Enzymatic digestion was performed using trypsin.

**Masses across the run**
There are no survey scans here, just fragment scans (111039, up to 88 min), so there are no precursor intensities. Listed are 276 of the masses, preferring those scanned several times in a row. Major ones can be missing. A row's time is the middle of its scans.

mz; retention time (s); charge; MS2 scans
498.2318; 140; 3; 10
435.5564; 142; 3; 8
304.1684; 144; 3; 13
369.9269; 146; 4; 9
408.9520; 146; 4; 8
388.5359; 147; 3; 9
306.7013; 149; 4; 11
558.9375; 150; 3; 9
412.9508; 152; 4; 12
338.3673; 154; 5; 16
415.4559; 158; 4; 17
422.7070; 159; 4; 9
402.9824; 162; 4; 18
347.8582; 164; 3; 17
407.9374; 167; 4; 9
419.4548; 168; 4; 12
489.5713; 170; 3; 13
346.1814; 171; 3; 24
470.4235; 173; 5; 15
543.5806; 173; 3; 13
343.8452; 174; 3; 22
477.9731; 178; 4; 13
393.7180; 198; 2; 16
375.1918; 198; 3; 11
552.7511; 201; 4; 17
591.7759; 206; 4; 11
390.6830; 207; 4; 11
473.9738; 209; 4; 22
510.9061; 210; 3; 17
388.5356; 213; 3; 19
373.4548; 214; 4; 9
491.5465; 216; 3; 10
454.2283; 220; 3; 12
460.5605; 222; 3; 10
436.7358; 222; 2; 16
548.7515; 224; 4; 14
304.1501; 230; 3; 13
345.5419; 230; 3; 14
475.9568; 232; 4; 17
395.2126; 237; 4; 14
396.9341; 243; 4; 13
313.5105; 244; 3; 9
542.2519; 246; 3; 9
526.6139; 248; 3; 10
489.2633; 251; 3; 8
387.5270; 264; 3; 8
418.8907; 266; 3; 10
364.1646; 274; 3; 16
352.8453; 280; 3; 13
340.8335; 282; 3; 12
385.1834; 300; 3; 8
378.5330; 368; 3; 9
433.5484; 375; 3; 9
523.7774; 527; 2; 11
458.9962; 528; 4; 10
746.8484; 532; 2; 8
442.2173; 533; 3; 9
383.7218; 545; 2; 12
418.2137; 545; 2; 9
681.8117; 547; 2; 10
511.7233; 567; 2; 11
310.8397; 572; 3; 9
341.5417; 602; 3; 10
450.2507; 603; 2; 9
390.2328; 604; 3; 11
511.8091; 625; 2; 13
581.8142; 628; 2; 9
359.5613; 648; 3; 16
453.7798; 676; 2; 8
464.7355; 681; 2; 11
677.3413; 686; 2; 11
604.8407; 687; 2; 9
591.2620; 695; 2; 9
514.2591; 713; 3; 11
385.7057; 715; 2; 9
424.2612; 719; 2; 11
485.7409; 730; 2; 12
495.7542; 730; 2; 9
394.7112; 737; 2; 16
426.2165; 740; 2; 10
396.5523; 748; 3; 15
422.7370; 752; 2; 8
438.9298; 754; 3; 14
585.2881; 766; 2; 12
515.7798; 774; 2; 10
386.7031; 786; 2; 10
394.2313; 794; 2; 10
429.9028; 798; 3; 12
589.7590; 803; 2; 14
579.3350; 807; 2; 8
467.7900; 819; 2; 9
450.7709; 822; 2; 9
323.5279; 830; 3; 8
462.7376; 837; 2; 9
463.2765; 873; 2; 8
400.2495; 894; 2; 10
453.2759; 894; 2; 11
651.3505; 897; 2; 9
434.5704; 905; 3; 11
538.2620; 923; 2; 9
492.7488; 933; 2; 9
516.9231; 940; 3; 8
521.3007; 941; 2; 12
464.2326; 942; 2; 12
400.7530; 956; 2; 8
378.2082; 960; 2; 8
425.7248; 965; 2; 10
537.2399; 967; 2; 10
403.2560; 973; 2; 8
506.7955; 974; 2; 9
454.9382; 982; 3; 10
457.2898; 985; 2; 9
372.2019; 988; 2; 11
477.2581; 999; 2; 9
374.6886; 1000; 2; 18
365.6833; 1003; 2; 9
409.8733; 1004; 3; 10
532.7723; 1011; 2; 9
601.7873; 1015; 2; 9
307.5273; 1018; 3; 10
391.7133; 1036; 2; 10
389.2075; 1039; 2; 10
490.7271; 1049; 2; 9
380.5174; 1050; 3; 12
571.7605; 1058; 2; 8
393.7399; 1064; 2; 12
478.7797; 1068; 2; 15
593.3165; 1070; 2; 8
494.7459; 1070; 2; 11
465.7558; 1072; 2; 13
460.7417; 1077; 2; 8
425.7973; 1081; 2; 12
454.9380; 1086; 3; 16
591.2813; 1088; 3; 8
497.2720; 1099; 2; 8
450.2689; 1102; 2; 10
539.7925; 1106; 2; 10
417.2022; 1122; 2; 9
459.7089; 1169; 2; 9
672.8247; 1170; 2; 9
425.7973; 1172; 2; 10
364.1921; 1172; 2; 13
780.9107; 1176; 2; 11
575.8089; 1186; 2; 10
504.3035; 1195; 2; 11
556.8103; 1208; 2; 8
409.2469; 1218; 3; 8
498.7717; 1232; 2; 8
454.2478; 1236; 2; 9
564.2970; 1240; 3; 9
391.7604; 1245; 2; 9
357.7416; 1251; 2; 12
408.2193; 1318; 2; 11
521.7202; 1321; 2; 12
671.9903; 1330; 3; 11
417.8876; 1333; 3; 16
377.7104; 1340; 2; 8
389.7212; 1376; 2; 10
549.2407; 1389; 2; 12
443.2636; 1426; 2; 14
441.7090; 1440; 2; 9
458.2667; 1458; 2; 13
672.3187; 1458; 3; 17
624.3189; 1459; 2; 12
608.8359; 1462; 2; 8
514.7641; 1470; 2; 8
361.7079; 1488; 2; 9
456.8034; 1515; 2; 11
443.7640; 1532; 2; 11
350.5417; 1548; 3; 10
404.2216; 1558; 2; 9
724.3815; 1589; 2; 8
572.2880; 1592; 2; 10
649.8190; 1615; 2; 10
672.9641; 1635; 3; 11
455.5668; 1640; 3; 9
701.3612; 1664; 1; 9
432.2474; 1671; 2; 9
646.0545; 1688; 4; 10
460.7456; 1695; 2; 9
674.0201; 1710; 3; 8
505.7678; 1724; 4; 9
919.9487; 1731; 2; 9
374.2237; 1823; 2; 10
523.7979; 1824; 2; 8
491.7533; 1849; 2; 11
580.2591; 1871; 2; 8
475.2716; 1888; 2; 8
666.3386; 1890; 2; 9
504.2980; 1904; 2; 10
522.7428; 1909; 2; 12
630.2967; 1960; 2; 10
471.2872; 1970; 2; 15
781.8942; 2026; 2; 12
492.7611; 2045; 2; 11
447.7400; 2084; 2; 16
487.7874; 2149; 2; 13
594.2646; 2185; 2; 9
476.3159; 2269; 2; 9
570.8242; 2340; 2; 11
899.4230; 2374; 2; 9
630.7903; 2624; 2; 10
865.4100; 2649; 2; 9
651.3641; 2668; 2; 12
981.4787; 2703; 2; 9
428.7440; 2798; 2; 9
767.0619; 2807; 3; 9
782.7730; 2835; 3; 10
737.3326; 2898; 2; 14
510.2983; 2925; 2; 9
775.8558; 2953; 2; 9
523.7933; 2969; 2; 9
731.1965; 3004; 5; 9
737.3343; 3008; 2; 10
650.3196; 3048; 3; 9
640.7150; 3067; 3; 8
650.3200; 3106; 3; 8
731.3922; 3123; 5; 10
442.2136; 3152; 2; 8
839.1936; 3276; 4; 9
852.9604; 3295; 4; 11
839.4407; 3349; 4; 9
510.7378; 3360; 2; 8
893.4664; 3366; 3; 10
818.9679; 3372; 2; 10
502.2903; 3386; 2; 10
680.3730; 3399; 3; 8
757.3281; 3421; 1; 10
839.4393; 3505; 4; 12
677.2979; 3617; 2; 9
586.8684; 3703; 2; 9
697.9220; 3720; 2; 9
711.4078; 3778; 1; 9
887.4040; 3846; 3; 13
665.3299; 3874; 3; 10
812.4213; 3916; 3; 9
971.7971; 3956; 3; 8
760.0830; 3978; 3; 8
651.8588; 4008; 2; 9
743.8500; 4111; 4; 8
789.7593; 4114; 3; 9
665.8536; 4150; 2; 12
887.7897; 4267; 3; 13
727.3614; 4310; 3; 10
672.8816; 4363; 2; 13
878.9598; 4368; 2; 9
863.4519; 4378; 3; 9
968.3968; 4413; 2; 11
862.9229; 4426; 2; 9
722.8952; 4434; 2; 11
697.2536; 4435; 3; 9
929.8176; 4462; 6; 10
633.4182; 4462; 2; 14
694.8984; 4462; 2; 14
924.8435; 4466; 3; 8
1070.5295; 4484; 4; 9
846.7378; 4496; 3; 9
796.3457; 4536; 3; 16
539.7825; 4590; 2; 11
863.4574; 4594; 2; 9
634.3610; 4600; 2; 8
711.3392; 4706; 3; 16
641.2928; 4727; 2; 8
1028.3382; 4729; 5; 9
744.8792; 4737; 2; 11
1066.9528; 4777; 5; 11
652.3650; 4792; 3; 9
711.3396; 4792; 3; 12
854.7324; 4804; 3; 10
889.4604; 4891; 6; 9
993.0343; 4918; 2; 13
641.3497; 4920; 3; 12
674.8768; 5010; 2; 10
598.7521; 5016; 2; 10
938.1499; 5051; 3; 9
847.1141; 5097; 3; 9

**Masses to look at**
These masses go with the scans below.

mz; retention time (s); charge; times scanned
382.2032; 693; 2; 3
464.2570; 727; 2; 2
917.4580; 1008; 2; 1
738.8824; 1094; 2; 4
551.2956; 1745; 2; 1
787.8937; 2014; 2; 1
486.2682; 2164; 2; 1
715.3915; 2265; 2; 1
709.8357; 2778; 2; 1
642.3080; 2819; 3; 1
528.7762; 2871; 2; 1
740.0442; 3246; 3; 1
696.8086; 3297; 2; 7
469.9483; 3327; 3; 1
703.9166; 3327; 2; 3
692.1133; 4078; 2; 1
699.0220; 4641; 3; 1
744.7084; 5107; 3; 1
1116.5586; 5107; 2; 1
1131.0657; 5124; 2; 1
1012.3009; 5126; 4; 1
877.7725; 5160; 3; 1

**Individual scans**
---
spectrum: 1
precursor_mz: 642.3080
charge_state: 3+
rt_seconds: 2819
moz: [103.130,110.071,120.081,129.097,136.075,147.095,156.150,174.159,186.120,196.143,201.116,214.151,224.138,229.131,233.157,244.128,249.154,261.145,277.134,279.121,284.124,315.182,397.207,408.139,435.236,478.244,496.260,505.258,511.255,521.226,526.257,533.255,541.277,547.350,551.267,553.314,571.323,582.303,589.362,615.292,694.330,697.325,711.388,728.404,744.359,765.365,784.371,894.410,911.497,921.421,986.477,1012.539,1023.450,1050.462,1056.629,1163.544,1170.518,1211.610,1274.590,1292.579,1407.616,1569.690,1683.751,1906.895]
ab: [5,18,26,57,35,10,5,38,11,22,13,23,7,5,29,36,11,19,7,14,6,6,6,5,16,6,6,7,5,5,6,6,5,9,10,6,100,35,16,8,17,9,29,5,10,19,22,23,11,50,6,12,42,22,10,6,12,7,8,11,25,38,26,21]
Hits:
* QILYDELEHSDFRPY, probability 0.99
Peak assignments: imm. H (110.071), imm. F (120.081), imm. Y (136.075), a2 (214.151), b2-H2O (224.138), internal-YDE (408.139), y3 (435.236), internal-LYDE (521.226), y4 (582.303), y5 (697.325), b6-H2O (744.359), y6 (784.371), y7 (921.421), b8-H2O (986.477), y8 (1050.462), y9 (1163.544), y10-H2O (1274.590), y10 (1292.579), y11 (1407.616), y13 (1683.751)

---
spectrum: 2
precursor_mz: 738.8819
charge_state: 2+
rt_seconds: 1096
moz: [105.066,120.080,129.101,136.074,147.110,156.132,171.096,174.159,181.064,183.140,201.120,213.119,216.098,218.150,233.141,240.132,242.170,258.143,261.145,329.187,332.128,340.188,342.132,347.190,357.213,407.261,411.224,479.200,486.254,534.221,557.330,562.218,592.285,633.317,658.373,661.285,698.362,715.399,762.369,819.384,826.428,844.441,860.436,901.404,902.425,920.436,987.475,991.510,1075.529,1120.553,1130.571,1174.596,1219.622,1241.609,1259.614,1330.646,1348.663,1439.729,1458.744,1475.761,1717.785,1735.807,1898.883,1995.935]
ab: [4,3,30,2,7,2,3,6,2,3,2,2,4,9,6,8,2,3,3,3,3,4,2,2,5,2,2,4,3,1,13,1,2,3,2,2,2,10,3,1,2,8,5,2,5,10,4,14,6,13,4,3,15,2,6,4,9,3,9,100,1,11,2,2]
Hits:
* KEVEFEGTPLEAK, probability 0.99
Peak assignments: imm. F (120.080), y1-H2O (129.101), y1 (147.110), y2-NH3 (201.120), y2 (218.150), b2-H2O (240.132), b2 (258.143), y3-H2O (329.187), b3-NH3 (340.188), y3 (347.190), b3 (357.213), internal-PLEA (411.224), b4 (486.254), y5 (557.330), b5 (633.317), y6 (658.373), y7-NH3 (698.362), y7 (715.399), b6 (762.369), b7 (819.384), y8-H2O (826.428), y8 (844.441), b8-H2O (902.425), b8 (920.436), y9 (991.510), y10 (1120.553), b10 (1130.571), y11 (1219.622), b11-H2O (1241.609), b11 (1259.614), b12 (1330.646), y12 (1348.663)

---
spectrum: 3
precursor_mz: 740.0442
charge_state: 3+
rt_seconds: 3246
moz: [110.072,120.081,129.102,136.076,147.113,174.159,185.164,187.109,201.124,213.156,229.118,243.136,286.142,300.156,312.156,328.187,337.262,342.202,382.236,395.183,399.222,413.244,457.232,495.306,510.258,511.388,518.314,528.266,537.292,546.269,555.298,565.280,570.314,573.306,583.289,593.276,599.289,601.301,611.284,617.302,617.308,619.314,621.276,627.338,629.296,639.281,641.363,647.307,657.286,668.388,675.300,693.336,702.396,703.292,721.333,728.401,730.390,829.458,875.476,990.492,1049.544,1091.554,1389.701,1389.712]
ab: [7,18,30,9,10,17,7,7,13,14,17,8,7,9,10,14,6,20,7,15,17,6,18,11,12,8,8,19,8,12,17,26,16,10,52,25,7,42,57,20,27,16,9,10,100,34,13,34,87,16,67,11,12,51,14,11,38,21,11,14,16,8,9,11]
Hits:
* PVDPHAIVPSNTDFAFSLYK, probability 0.99
Peak assignments: imm. H (110.072), imm. F (120.081), y1-H2O (129.102), imm. Y (136.076), y1 (147.113), b6-H2O++ (300.156), b3 (312.156), b5-H2O (528.266), b5 (546.269), b11-H2O++ (555.298), b6-H2O (599.289), b6 (617.302), a7 (702.396), y6 (728.401), b7 (730.390), b8 (829.458), y7 (875.476), y8 (990.492), y9 (1091.554)

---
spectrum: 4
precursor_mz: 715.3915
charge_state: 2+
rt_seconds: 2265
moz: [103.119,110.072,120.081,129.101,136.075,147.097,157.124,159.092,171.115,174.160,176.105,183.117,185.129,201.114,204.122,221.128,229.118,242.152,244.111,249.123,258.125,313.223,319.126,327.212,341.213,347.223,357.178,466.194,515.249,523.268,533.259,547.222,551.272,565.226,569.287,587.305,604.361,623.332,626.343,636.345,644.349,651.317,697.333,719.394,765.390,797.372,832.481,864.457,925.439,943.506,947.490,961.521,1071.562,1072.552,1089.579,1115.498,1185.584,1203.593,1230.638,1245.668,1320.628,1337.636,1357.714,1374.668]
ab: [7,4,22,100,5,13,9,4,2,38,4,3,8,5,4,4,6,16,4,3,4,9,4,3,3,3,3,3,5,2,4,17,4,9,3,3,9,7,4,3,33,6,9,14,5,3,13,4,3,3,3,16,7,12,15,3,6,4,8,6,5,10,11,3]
Hits:
* LAGVQEIDGSLTVK, probability 0.90
Peak assignments: y1-H2O (129.101), b2 (185.129), b3 (242.152), a4 (313.223), b4 (341.213), y3 (347.223), internal-VQE (357.178), y6 (604.361), y12++ (623.332), y7 (719.394), y8 (832.481), y9-H2O (943.506), y9 (961.521), y10-H2O (1071.562), y10-NH3 (1072.552), y10 (1089.579), y12 (1245.668)

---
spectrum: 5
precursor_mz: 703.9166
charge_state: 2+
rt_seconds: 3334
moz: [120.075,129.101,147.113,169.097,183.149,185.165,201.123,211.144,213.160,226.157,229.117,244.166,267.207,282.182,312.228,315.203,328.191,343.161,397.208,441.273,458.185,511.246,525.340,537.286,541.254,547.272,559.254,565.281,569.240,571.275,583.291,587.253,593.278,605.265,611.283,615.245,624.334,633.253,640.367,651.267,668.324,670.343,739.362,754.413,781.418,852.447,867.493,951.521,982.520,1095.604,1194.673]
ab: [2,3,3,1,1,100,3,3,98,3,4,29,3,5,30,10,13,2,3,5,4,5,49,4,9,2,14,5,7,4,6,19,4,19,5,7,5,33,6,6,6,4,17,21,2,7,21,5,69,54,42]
Hits:
* VIVIDINDPLAPK, probability 0.99
Peak assignments: y1-H2O (129.101), y1 (147.113), internal-AP (169.097), internal-PL-CO (183.149), a2 (185.165), internal-ID-CO (201.123), internal-PL (211.144), b2 (213.160), y2-H2O (226.157), internal-ID (229.117), y2 (244.166), internal-PLA (282.182), b3 (312.228), y3 (315.203), internal-DIN (343.161), internal-DPLA (397.208), internal-IVID (441.273), internal-DIND (458.185), y5 (525.340), y6 (640.367), y7 (754.413), y8 (867.493), y9 (982.520), y10 (1095.604), y11 (1194.673)

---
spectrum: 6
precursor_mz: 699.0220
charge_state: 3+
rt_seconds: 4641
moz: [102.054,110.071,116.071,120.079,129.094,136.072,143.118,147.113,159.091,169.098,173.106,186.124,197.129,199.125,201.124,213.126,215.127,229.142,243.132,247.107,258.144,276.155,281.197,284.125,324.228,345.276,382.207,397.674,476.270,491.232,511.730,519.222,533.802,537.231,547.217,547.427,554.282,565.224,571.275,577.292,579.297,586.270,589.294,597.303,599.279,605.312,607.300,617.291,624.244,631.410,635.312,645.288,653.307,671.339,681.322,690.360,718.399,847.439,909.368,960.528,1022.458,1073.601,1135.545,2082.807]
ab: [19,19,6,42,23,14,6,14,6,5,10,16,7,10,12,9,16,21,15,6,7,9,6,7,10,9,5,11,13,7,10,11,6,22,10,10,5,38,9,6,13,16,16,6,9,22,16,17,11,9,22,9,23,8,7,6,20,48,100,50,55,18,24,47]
Hits:
* HNGEADAVDLLLEIESIEK, probability 0.99
Peak assignments: imm. E (102.054), imm. H (110.071), y1 (147.113), internal-SI (201.124), internal-LE (243.132), y2-H2O (258.144), y2 (276.155), b8++ (397.674), y4 (476.270), b10++ (511.730), y5 (605.312), b6 (624.244), y6 (718.399), y7 (847.439), b9 (909.368), y8 (960.528), b10 (1022.458), y9 (1073.601), b11 (1135.545)

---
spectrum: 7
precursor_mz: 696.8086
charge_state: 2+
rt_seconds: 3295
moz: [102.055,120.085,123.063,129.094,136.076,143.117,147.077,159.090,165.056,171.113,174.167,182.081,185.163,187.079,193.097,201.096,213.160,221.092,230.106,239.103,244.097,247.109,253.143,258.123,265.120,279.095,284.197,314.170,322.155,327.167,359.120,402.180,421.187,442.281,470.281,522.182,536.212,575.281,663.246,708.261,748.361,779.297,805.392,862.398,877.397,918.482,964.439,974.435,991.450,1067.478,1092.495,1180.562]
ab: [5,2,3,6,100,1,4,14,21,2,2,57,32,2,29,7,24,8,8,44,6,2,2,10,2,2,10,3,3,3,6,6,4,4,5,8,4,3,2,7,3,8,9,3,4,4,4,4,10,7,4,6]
Hits:
* LVAWYDNEYGY, probability 0.99
Peak assignments: imm. E (102.055), imm. Y (136.076), internal-VA-CO (143.117), imm. W (159.090), internal-VA (171.113), y1 (182.081), a2 (185.163), b2 (213.160), y2-H2O (221.092), y2 (239.103), internal-AW (258.123), internal-YD (279.095), b3 (284.197), internal-DNE (359.120), internal-AWY (421.187), a4 (442.281), b4 (470.281), internal-YDNE (522.182), internal-AWYD (536.212), b6 (748.361), b7 (862.398), b8-NH3 (974.435), b8 (991.450)

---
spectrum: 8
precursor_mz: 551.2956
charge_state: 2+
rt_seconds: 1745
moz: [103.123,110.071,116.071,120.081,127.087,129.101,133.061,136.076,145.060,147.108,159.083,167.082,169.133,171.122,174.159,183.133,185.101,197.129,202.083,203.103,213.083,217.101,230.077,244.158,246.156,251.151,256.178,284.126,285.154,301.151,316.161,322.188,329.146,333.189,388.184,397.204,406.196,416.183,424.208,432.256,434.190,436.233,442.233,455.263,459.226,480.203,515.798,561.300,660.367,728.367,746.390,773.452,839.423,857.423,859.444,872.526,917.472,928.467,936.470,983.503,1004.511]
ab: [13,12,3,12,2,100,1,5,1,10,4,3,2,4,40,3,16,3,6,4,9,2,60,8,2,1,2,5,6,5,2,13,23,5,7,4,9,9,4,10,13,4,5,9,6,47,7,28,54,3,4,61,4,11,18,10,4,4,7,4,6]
Hits:
* DNVLVEVSAR, probability 0.90
Peak assignments: a2 (202.083), b2 (230.077), y2 (246.156), a3 (301.151), y3-NH3 (316.161), b3 (329.146), y3 (333.189), y4 (432.256), b4 (442.233), y5 (561.300), y6 (660.367), y7 (773.452), b8-NH3 (839.423), y8 (872.526)

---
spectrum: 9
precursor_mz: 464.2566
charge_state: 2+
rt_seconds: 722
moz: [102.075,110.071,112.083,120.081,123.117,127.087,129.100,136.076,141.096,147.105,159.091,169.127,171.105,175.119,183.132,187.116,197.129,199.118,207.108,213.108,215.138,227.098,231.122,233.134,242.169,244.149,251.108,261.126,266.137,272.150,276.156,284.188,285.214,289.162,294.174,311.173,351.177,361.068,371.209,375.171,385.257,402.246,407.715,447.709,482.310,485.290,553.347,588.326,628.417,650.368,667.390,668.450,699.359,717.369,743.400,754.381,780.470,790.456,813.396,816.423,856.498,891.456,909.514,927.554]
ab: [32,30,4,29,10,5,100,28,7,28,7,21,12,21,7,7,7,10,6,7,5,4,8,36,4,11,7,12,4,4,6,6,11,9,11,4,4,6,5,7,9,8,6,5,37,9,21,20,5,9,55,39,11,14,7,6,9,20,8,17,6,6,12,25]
Hits:
* M[Oxidation]LNAPPLR, probability 0.99
Peak assignments: y1 (175.119), b2-CH4SO (197.129), a2 (233.134), b2 (261.126), b3-CH4SO (311.173), b3 (375.171), y3 (385.257), y4 (482.310), y5 (553.347), y6-NH3 (650.368), y6 (667.390), y7 (780.470)

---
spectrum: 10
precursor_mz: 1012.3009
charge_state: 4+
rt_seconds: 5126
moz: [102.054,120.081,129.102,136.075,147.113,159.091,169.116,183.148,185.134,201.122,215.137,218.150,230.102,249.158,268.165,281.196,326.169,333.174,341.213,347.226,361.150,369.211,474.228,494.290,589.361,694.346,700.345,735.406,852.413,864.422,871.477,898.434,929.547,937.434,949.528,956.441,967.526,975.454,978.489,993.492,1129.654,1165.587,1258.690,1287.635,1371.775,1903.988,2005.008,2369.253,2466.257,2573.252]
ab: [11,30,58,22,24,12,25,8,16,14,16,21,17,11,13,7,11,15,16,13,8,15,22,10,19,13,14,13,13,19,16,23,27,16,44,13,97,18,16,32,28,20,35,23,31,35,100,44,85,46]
Hits:
* VPASLLETPIDLSLKPNDPEAENEVLETVLELIKDAK with an M+3 precursor, probability 0.60
* none of these, probability 0.40
Peak assignments: imm. E (102.054), y1-H2O (129.102), y1 (147.113), y2-NH3 (201.122), y2 (218.150), b3 (268.165), internal-PID (326.169), y3 (333.174), internal-PASL (369.211), b22++ (1165.587), y21 (2369.253), y22 (2466.257), b24 (2573.252)

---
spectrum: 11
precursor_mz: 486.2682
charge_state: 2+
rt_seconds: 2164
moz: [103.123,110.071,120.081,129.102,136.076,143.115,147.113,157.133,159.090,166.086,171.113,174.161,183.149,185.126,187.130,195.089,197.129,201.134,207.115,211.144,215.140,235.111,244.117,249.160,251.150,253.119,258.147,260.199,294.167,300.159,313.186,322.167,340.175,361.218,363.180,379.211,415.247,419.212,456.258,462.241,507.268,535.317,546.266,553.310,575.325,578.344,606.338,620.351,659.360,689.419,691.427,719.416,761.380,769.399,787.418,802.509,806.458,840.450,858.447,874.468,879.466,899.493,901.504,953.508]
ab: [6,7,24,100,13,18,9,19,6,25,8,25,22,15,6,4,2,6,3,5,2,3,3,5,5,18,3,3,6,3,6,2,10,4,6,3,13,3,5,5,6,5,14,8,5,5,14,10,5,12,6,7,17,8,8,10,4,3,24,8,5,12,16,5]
Hits:
* IAQLHGVSF, probability 0.99
Peak assignments: imm. H (110.071), imm. F (120.081), a2 (157.133), y1 (166.086), b2 (185.126), y2-H2O (235.111), y2 (253.119), b3 (313.186), internal-QLH (379.211), y5 (546.266), b6 (620.351), y6 (659.360), a7 (691.427), b7 (719.416), y7-H2O (769.399), y7 (787.418), b8 (806.458), y8 (858.447)

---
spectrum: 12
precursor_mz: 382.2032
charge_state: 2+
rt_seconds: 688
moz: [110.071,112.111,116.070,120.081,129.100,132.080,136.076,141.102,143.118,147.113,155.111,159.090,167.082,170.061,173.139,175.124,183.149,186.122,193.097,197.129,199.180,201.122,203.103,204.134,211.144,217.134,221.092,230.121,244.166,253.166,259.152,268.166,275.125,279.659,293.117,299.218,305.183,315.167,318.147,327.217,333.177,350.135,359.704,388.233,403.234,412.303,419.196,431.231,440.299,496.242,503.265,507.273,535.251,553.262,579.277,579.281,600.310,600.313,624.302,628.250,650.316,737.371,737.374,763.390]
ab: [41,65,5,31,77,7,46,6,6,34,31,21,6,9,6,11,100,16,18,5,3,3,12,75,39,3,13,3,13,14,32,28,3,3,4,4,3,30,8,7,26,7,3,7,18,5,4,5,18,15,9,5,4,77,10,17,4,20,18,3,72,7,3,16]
Hits:
* [Delta:H(2)C(2)]-LAGYEGK, probability 0.80
* none of these, probability 0.20
Peak assignments: a1 (112.111), imm. Y (136.076), y1 (147.113), a2 (183.149), y2-H2O (186.122), internal-GY-CO (193.097), y2 (204.134), b2 (211.144), internal-GY (221.092), b3 (268.166), y3-H2O (315.167), y3 (333.177), internal-GYE (350.135), a4 (403.234), b4 (431.231), y4 (496.242), y5-H2O (535.251), y5 (553.262), y6 (624.302)

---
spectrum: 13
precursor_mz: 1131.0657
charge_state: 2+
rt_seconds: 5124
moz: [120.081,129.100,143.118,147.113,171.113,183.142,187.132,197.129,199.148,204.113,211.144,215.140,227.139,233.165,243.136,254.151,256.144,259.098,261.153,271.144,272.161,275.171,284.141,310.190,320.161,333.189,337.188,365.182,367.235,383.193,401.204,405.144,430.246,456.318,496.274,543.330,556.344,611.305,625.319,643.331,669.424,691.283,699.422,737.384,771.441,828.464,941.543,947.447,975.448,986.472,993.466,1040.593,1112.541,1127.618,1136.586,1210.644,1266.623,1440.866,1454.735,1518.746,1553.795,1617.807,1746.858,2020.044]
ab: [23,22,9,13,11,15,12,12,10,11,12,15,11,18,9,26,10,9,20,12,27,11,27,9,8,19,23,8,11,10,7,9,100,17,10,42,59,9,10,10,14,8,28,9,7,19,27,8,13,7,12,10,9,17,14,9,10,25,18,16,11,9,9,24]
Hits:
* GLTLEEVDEM[Oxidation]WLEGVLPWK with an M+1 precursor, probability 0.98
Peak assignments: a2 (143.118), y1 (147.113), b2 (171.113), internal-LT-H2O (197.129), internal-LP (211.144), internal-LT (215.140), internal-LE (243.136), b3-H2O (254.151), internal-PW-CO (256.144), b3 (272.161), internal-PW (284.141), y2 (333.189), b4-H2O (367.235), y3 (430.246), b5-H2O (496.274), y4 (543.330), b6-H2O (625.319), b6 (643.331), y6 (699.422), y7 (828.464), y8 (941.543), b9 (986.472), y9 (1127.618), y12-CH4SO (1454.735), y12 (1518.746), y13-CH4SO (1553.795), y13 (1617.807), y14 (1746.858)

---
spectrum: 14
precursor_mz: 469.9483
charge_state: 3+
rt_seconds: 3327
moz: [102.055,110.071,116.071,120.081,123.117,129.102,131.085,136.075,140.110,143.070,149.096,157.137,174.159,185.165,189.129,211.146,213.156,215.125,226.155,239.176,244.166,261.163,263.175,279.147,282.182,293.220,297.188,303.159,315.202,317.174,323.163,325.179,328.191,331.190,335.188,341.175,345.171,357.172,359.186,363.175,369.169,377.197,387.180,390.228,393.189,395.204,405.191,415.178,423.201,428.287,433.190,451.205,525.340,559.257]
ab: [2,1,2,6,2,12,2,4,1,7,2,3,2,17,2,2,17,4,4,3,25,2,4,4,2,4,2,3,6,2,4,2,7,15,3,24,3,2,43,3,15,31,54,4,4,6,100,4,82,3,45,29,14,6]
Hits:
* VIVIDINDPLAPK with an M+1 precursor, probability 0.85
* none of these, probability 0.15
Peak assignments: y1-H2O (129.102), a2 (185.165), y2-H2O (226.155), y2 (244.166), y5++ (263.175), y3 (315.202), y4 (428.287), y5 (525.340)

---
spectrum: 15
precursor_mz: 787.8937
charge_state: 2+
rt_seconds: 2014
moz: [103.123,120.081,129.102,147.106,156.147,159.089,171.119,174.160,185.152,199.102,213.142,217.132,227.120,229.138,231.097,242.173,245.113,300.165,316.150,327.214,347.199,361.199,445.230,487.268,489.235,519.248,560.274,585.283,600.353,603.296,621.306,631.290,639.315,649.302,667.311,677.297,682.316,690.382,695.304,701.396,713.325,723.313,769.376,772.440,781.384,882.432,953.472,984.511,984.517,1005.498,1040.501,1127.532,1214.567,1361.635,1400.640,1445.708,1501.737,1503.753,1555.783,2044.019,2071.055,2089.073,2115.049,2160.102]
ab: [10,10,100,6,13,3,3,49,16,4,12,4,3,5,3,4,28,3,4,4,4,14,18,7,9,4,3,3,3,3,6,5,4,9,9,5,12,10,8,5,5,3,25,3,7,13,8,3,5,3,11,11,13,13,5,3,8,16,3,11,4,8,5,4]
Hits:
* LVFSSSATVYGDATR with an M+1 precursor, probability 0.99
Peak assignments: imm. F (120.081), y5 (519.248), y6 (682.316), y7 (781.384), y8 (882.432), y9 (953.472), y10 (1040.501), y11 (1127.532), y12 (1214.567), y13 (1361.635)

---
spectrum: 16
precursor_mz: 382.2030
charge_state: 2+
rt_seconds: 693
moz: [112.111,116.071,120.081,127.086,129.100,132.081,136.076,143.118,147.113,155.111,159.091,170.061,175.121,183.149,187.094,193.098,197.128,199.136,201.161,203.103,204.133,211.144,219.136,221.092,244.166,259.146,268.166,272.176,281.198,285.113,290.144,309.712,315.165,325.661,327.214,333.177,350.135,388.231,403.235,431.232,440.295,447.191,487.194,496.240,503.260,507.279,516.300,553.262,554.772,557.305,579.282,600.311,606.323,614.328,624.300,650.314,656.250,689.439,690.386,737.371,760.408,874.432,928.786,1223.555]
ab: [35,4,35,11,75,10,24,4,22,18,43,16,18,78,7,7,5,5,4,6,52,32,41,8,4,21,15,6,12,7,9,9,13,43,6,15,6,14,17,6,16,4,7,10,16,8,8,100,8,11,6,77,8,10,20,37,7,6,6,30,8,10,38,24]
Hits:
* [Delta:H(2)C(2)]-LAGYEGK, probability 0.55
* none of these, probability 0.45
Peak assignments: a1 (112.111), imm. Y (136.076), y1 (147.113), a2 (183.149), y2 (204.133), b2 (211.144), b3 (268.166), y3-H2O (315.165), y3 (333.177), internal-GYE (350.135), a4 (403.235), b4 (431.232), y4 (496.240), y5 (553.262), y6 (624.300)

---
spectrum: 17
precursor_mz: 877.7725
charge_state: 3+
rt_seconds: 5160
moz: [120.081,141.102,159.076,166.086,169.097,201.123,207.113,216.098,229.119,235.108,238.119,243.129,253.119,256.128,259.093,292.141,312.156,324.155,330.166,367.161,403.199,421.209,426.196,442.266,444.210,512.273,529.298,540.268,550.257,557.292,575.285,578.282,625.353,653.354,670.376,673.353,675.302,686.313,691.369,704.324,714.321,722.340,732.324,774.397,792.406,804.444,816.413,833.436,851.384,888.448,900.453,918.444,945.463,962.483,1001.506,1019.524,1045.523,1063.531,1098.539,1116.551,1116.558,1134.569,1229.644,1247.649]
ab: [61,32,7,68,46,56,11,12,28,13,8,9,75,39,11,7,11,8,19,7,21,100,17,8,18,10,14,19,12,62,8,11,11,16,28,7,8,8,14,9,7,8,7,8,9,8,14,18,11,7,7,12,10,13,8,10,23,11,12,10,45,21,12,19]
Hits:
* DLTNLLYETALLTSGFSLEEPASF, probability 0.99
Peak assignments: imm. F (120.081), internal-PA-CO (141.102), internal-AS (159.076), y1 (166.086), internal-PA (169.097), a2 (201.123), internal-TN (216.098), b2 (229.119), y2-H2O (235.108), internal-PAS-H2O (238.119), y2 (253.119), internal-PAS (256.128), internal-EE (259.093), b3-H2O (312.156), y3 (324.155), b3 (330.166), y4-H2O (403.199), y4 (421.209), b4-H2O (426.196), internal-LTNL (442.266), b4 (444.210), a5 (529.298), b5-NH3 (540.268), y5 (550.257), b5 (557.292), b6-NH3 (653.354), b6 (670.376), b7-NH3 (816.413), b7 (833.436), b8-NH3 (945.463), b8 (962.483), b9-H2O (1045.523), b9 (1063.531), b10-H2O (1116.558), b10 (1134.569), b11-H2O (1229.644), b11 (1247.649)

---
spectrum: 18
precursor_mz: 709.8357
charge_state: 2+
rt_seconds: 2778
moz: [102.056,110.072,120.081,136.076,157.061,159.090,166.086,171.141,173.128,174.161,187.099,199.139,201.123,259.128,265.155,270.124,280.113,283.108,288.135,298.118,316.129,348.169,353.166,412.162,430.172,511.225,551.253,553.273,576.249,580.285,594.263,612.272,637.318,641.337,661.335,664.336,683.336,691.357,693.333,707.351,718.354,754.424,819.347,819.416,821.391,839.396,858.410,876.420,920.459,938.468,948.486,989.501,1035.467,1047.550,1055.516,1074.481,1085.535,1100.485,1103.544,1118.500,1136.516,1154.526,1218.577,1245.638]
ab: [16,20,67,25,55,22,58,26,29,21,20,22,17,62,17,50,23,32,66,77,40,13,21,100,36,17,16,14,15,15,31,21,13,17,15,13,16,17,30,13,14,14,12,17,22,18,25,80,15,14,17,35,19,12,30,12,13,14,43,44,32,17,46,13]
Hits:
* EWNLGTGHGTTVF, probability 0.99
Peak assignments: a1 (102.056), imm. H (110.072), imm. F (120.081), imm. W (159.090), y1 (166.086), internal-TV-CO (173.128), internal-TV (201.123), y2 (265.155), a2 (288.135), b2-H2O (298.118), b2 (316.129), b3-H2O (412.162), b3 (430.172), y6 (661.335), y7 (718.354), y9-H2O (858.410), y9 (876.420), y10 (989.501), b10-H2O (1035.467), y11-H2O (1085.535), y11 (1103.544), b11-H2O (1136.516), b11 (1154.526)

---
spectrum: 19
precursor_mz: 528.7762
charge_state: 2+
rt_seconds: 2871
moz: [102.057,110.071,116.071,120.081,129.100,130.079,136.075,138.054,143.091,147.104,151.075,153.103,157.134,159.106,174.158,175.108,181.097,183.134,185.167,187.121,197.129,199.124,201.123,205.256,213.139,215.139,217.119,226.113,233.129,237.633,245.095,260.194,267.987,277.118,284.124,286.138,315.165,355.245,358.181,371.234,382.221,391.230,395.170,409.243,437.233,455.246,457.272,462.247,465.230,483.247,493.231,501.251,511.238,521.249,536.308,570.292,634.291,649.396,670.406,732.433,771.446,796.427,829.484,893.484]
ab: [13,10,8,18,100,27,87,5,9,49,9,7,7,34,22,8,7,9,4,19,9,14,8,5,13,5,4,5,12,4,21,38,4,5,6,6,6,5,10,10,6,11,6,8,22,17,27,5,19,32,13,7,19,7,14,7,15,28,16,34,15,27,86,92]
Hits:
* YPM[Oxidation]LFELK, probability 0.50
* YPM[Oxidation]LFEIK, probability 0.50
The sequence fits with Ile and with Leu.
Peak assignments (first sequence): imm. E (102.057), imm. F (120.081), imm. Y (136.075), a2 (233.129), y2 (260.194), internal-PM[Oxidation]L (358.181), y3-H2O (371.234), b4 (521.249), y4 (536.308), internal-PM[Oxidation]LFE (634.291), y5 (649.396), y6-CH4SO (732.433), y6 (796.427), y7-CH4SO (829.484), y7 (893.484)

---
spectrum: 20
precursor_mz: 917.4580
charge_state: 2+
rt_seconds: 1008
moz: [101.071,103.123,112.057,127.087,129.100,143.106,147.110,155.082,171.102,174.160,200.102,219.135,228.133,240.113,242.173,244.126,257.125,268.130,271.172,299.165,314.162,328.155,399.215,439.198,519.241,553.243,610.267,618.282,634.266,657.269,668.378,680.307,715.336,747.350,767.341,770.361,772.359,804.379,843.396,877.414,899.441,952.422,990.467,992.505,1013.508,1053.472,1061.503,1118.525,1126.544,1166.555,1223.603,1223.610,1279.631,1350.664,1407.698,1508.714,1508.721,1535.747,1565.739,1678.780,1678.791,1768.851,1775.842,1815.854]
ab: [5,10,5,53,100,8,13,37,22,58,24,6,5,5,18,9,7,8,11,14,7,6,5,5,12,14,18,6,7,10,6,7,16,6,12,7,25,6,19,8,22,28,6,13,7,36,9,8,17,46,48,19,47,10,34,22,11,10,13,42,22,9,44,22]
Hits:
* GAAVQGAILTGQSTSDETK, probability 0.99
Peak assignments: a2 (101.071), y1-H2O (129.100), y1 (147.110), b3 (200.102), internal-QGA (257.125), b8 (668.378), y6 (680.307), y7 (767.341), y9 (952.422), y10 (1053.472), y11 (1166.555), y12 (1279.631), y13 (1350.664), y14 (1407.698), y15 (1535.747)

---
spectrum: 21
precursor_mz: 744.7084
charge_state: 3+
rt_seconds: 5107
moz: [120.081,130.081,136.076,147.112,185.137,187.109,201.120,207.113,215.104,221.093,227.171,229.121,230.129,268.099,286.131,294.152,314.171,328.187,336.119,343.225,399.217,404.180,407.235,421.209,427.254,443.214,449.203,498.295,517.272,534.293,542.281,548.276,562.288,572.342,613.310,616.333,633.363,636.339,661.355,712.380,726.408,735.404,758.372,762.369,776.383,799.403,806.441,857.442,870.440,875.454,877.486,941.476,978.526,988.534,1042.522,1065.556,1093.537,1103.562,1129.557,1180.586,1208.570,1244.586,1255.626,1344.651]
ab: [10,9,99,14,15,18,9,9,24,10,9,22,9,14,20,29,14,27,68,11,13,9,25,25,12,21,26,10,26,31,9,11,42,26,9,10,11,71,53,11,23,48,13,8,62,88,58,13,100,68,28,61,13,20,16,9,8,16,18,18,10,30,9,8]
Hits:
* YGDLLVDVIDSTAAYTQLM[Oxidation]K, probability 0.99
Peak assignments: imm. Y (136.076), y1 (147.112), internal-VD-CO (187.109), internal-VD (215.104), b2 (221.093), y2 (294.152), internal-VDV (314.171), internal-LVD (328.187), b3 (336.119), y3 (407.235), a4 (421.209), internal-LVDV (427.254), internal-DVID (443.214), b4 (449.203), a5 (534.293), b5 (562.288), y5-CH4SO (572.342), a6 (633.363), y5 (636.339), b6 (661.355), y6-CH4SO (735.404), b7-H2O (758.372), b7 (776.383), y6 (799.403), y7-CH4SO (806.441), b8-H2O (857.442), y7 (870.440), b8 (875.454), y8 (941.476), y9-CH4SO (978.526), b9 (988.534), y9 (1042.522), y10-CH4SO (1065.556), b10 (1103.562), y10 (1129.557), y11-CH4SO (1180.586), y11 (1244.586)

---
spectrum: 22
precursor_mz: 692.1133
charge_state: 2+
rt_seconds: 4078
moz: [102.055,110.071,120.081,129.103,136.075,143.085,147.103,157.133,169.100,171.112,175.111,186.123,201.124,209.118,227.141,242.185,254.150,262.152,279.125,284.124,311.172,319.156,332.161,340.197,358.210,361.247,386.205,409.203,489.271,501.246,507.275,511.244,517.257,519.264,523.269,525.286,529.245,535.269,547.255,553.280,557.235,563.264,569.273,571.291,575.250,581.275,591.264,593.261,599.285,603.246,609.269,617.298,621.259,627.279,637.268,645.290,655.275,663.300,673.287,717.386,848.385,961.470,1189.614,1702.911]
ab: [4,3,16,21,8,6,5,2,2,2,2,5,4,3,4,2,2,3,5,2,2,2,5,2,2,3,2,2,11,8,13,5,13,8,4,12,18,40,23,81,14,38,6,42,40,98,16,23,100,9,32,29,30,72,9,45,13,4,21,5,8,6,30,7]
Hits: not identified

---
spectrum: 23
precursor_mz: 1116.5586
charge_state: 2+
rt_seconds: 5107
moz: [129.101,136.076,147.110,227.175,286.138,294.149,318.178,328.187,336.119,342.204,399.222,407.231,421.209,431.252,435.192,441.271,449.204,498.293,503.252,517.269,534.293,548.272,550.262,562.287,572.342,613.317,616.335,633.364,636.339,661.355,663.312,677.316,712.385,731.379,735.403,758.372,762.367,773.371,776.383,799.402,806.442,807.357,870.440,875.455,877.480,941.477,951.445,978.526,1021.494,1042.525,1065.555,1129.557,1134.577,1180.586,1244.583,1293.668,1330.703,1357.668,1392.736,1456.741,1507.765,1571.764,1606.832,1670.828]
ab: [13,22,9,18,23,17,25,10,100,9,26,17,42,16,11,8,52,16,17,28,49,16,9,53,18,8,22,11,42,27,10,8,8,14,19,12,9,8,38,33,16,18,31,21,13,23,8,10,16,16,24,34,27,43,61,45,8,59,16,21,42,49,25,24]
The same neutral mass as scan 21, at another charge and at about the same time. Recurring here: scan 21's y3, y5, y6, y7, y8, y9, y10 and y11.
Hits:
* YGDLLVDVIDSTAAYTQLM[Oxidation]K, probability 0.99
Peak assignments: y1-H2O (129.101), imm. Y (136.076), internal-LL (227.175), internal-GDL (286.138), y2 (294.149), internal-LVD (328.187), b3 (336.119), internal-DLL (342.204), internal-GDLL (399.222), y3 (407.231), a4 (421.209), internal-DLLV (441.271), b4 (449.204), a5 (534.293), b5 (562.287), y5-CH4SO (572.342), a6 (633.364), y5 (636.339), b6 (661.355), y6-CH4SO (735.403), b7-H2O (758.372), b7 (776.383), y6 (799.402), y7-CH4SO (806.442), y7 (870.440), b8 (875.455), y8-CH4SO (877.480), y8 (941.477), y9-CH4SO (978.526), y9 (1042.525), y10-CH4SO (1065.555), y10 (1129.557), y11-CH4SO (1180.586), y11 (1244.583), y12-CH4SO (1293.668), y12 (1357.668), y13-CH4SO (1392.736), y13 (1456.741), y14-CH4SO (1507.765), y14 (1571.764), y15-CH4SO (1606.832), y15 (1670.828)

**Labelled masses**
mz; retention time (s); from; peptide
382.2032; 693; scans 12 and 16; [Delta:H(2)C(2)]-LAGYEGK (uncertain)
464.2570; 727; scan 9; M[Oxidation]LNAPPLR
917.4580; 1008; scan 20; GAAVQGAILTGQSTSDETK
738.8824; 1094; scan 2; KEVEFEGTPLEAK
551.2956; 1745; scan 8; DNVLVEVSAR
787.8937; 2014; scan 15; LVFSSSATVYGDATR with an M+1 precursor
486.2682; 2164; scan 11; IAQLHGVSF
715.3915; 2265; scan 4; LAGVQEIDGSLTVK
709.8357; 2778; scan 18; EWNLGTGHGTTVF
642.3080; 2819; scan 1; QILYDELEHSDFRPY
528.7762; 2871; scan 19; YPM[Oxidation]LFELK (I or L uncertain)
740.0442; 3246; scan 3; PVDPHAIVPSNTDFAFSLYK
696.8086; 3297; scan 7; LVAWYDNEYGY
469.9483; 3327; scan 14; VIVIDINDPLAPK with an M+1 precursor
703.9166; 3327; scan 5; VIVIDINDPLAPK
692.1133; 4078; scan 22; unknown
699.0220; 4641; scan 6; HNGEADAVDLLLEIESIEK
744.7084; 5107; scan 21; YGDLLVDVIDSTAAYTQLM[Oxidation]K
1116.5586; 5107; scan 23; YGDLLVDVIDSTAAYTQLM[Oxidation]K
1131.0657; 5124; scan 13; GLTLEEVDEM[Oxidation]WLEGVLPWK with an M+1 precursor
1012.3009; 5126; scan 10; VPASLLETPIDLSLKPNDPEAENEVLETVLELIKDAK with an M+3 precursor (uncertain)
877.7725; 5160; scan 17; DLTNLLYETALLTSGFSLEEPASF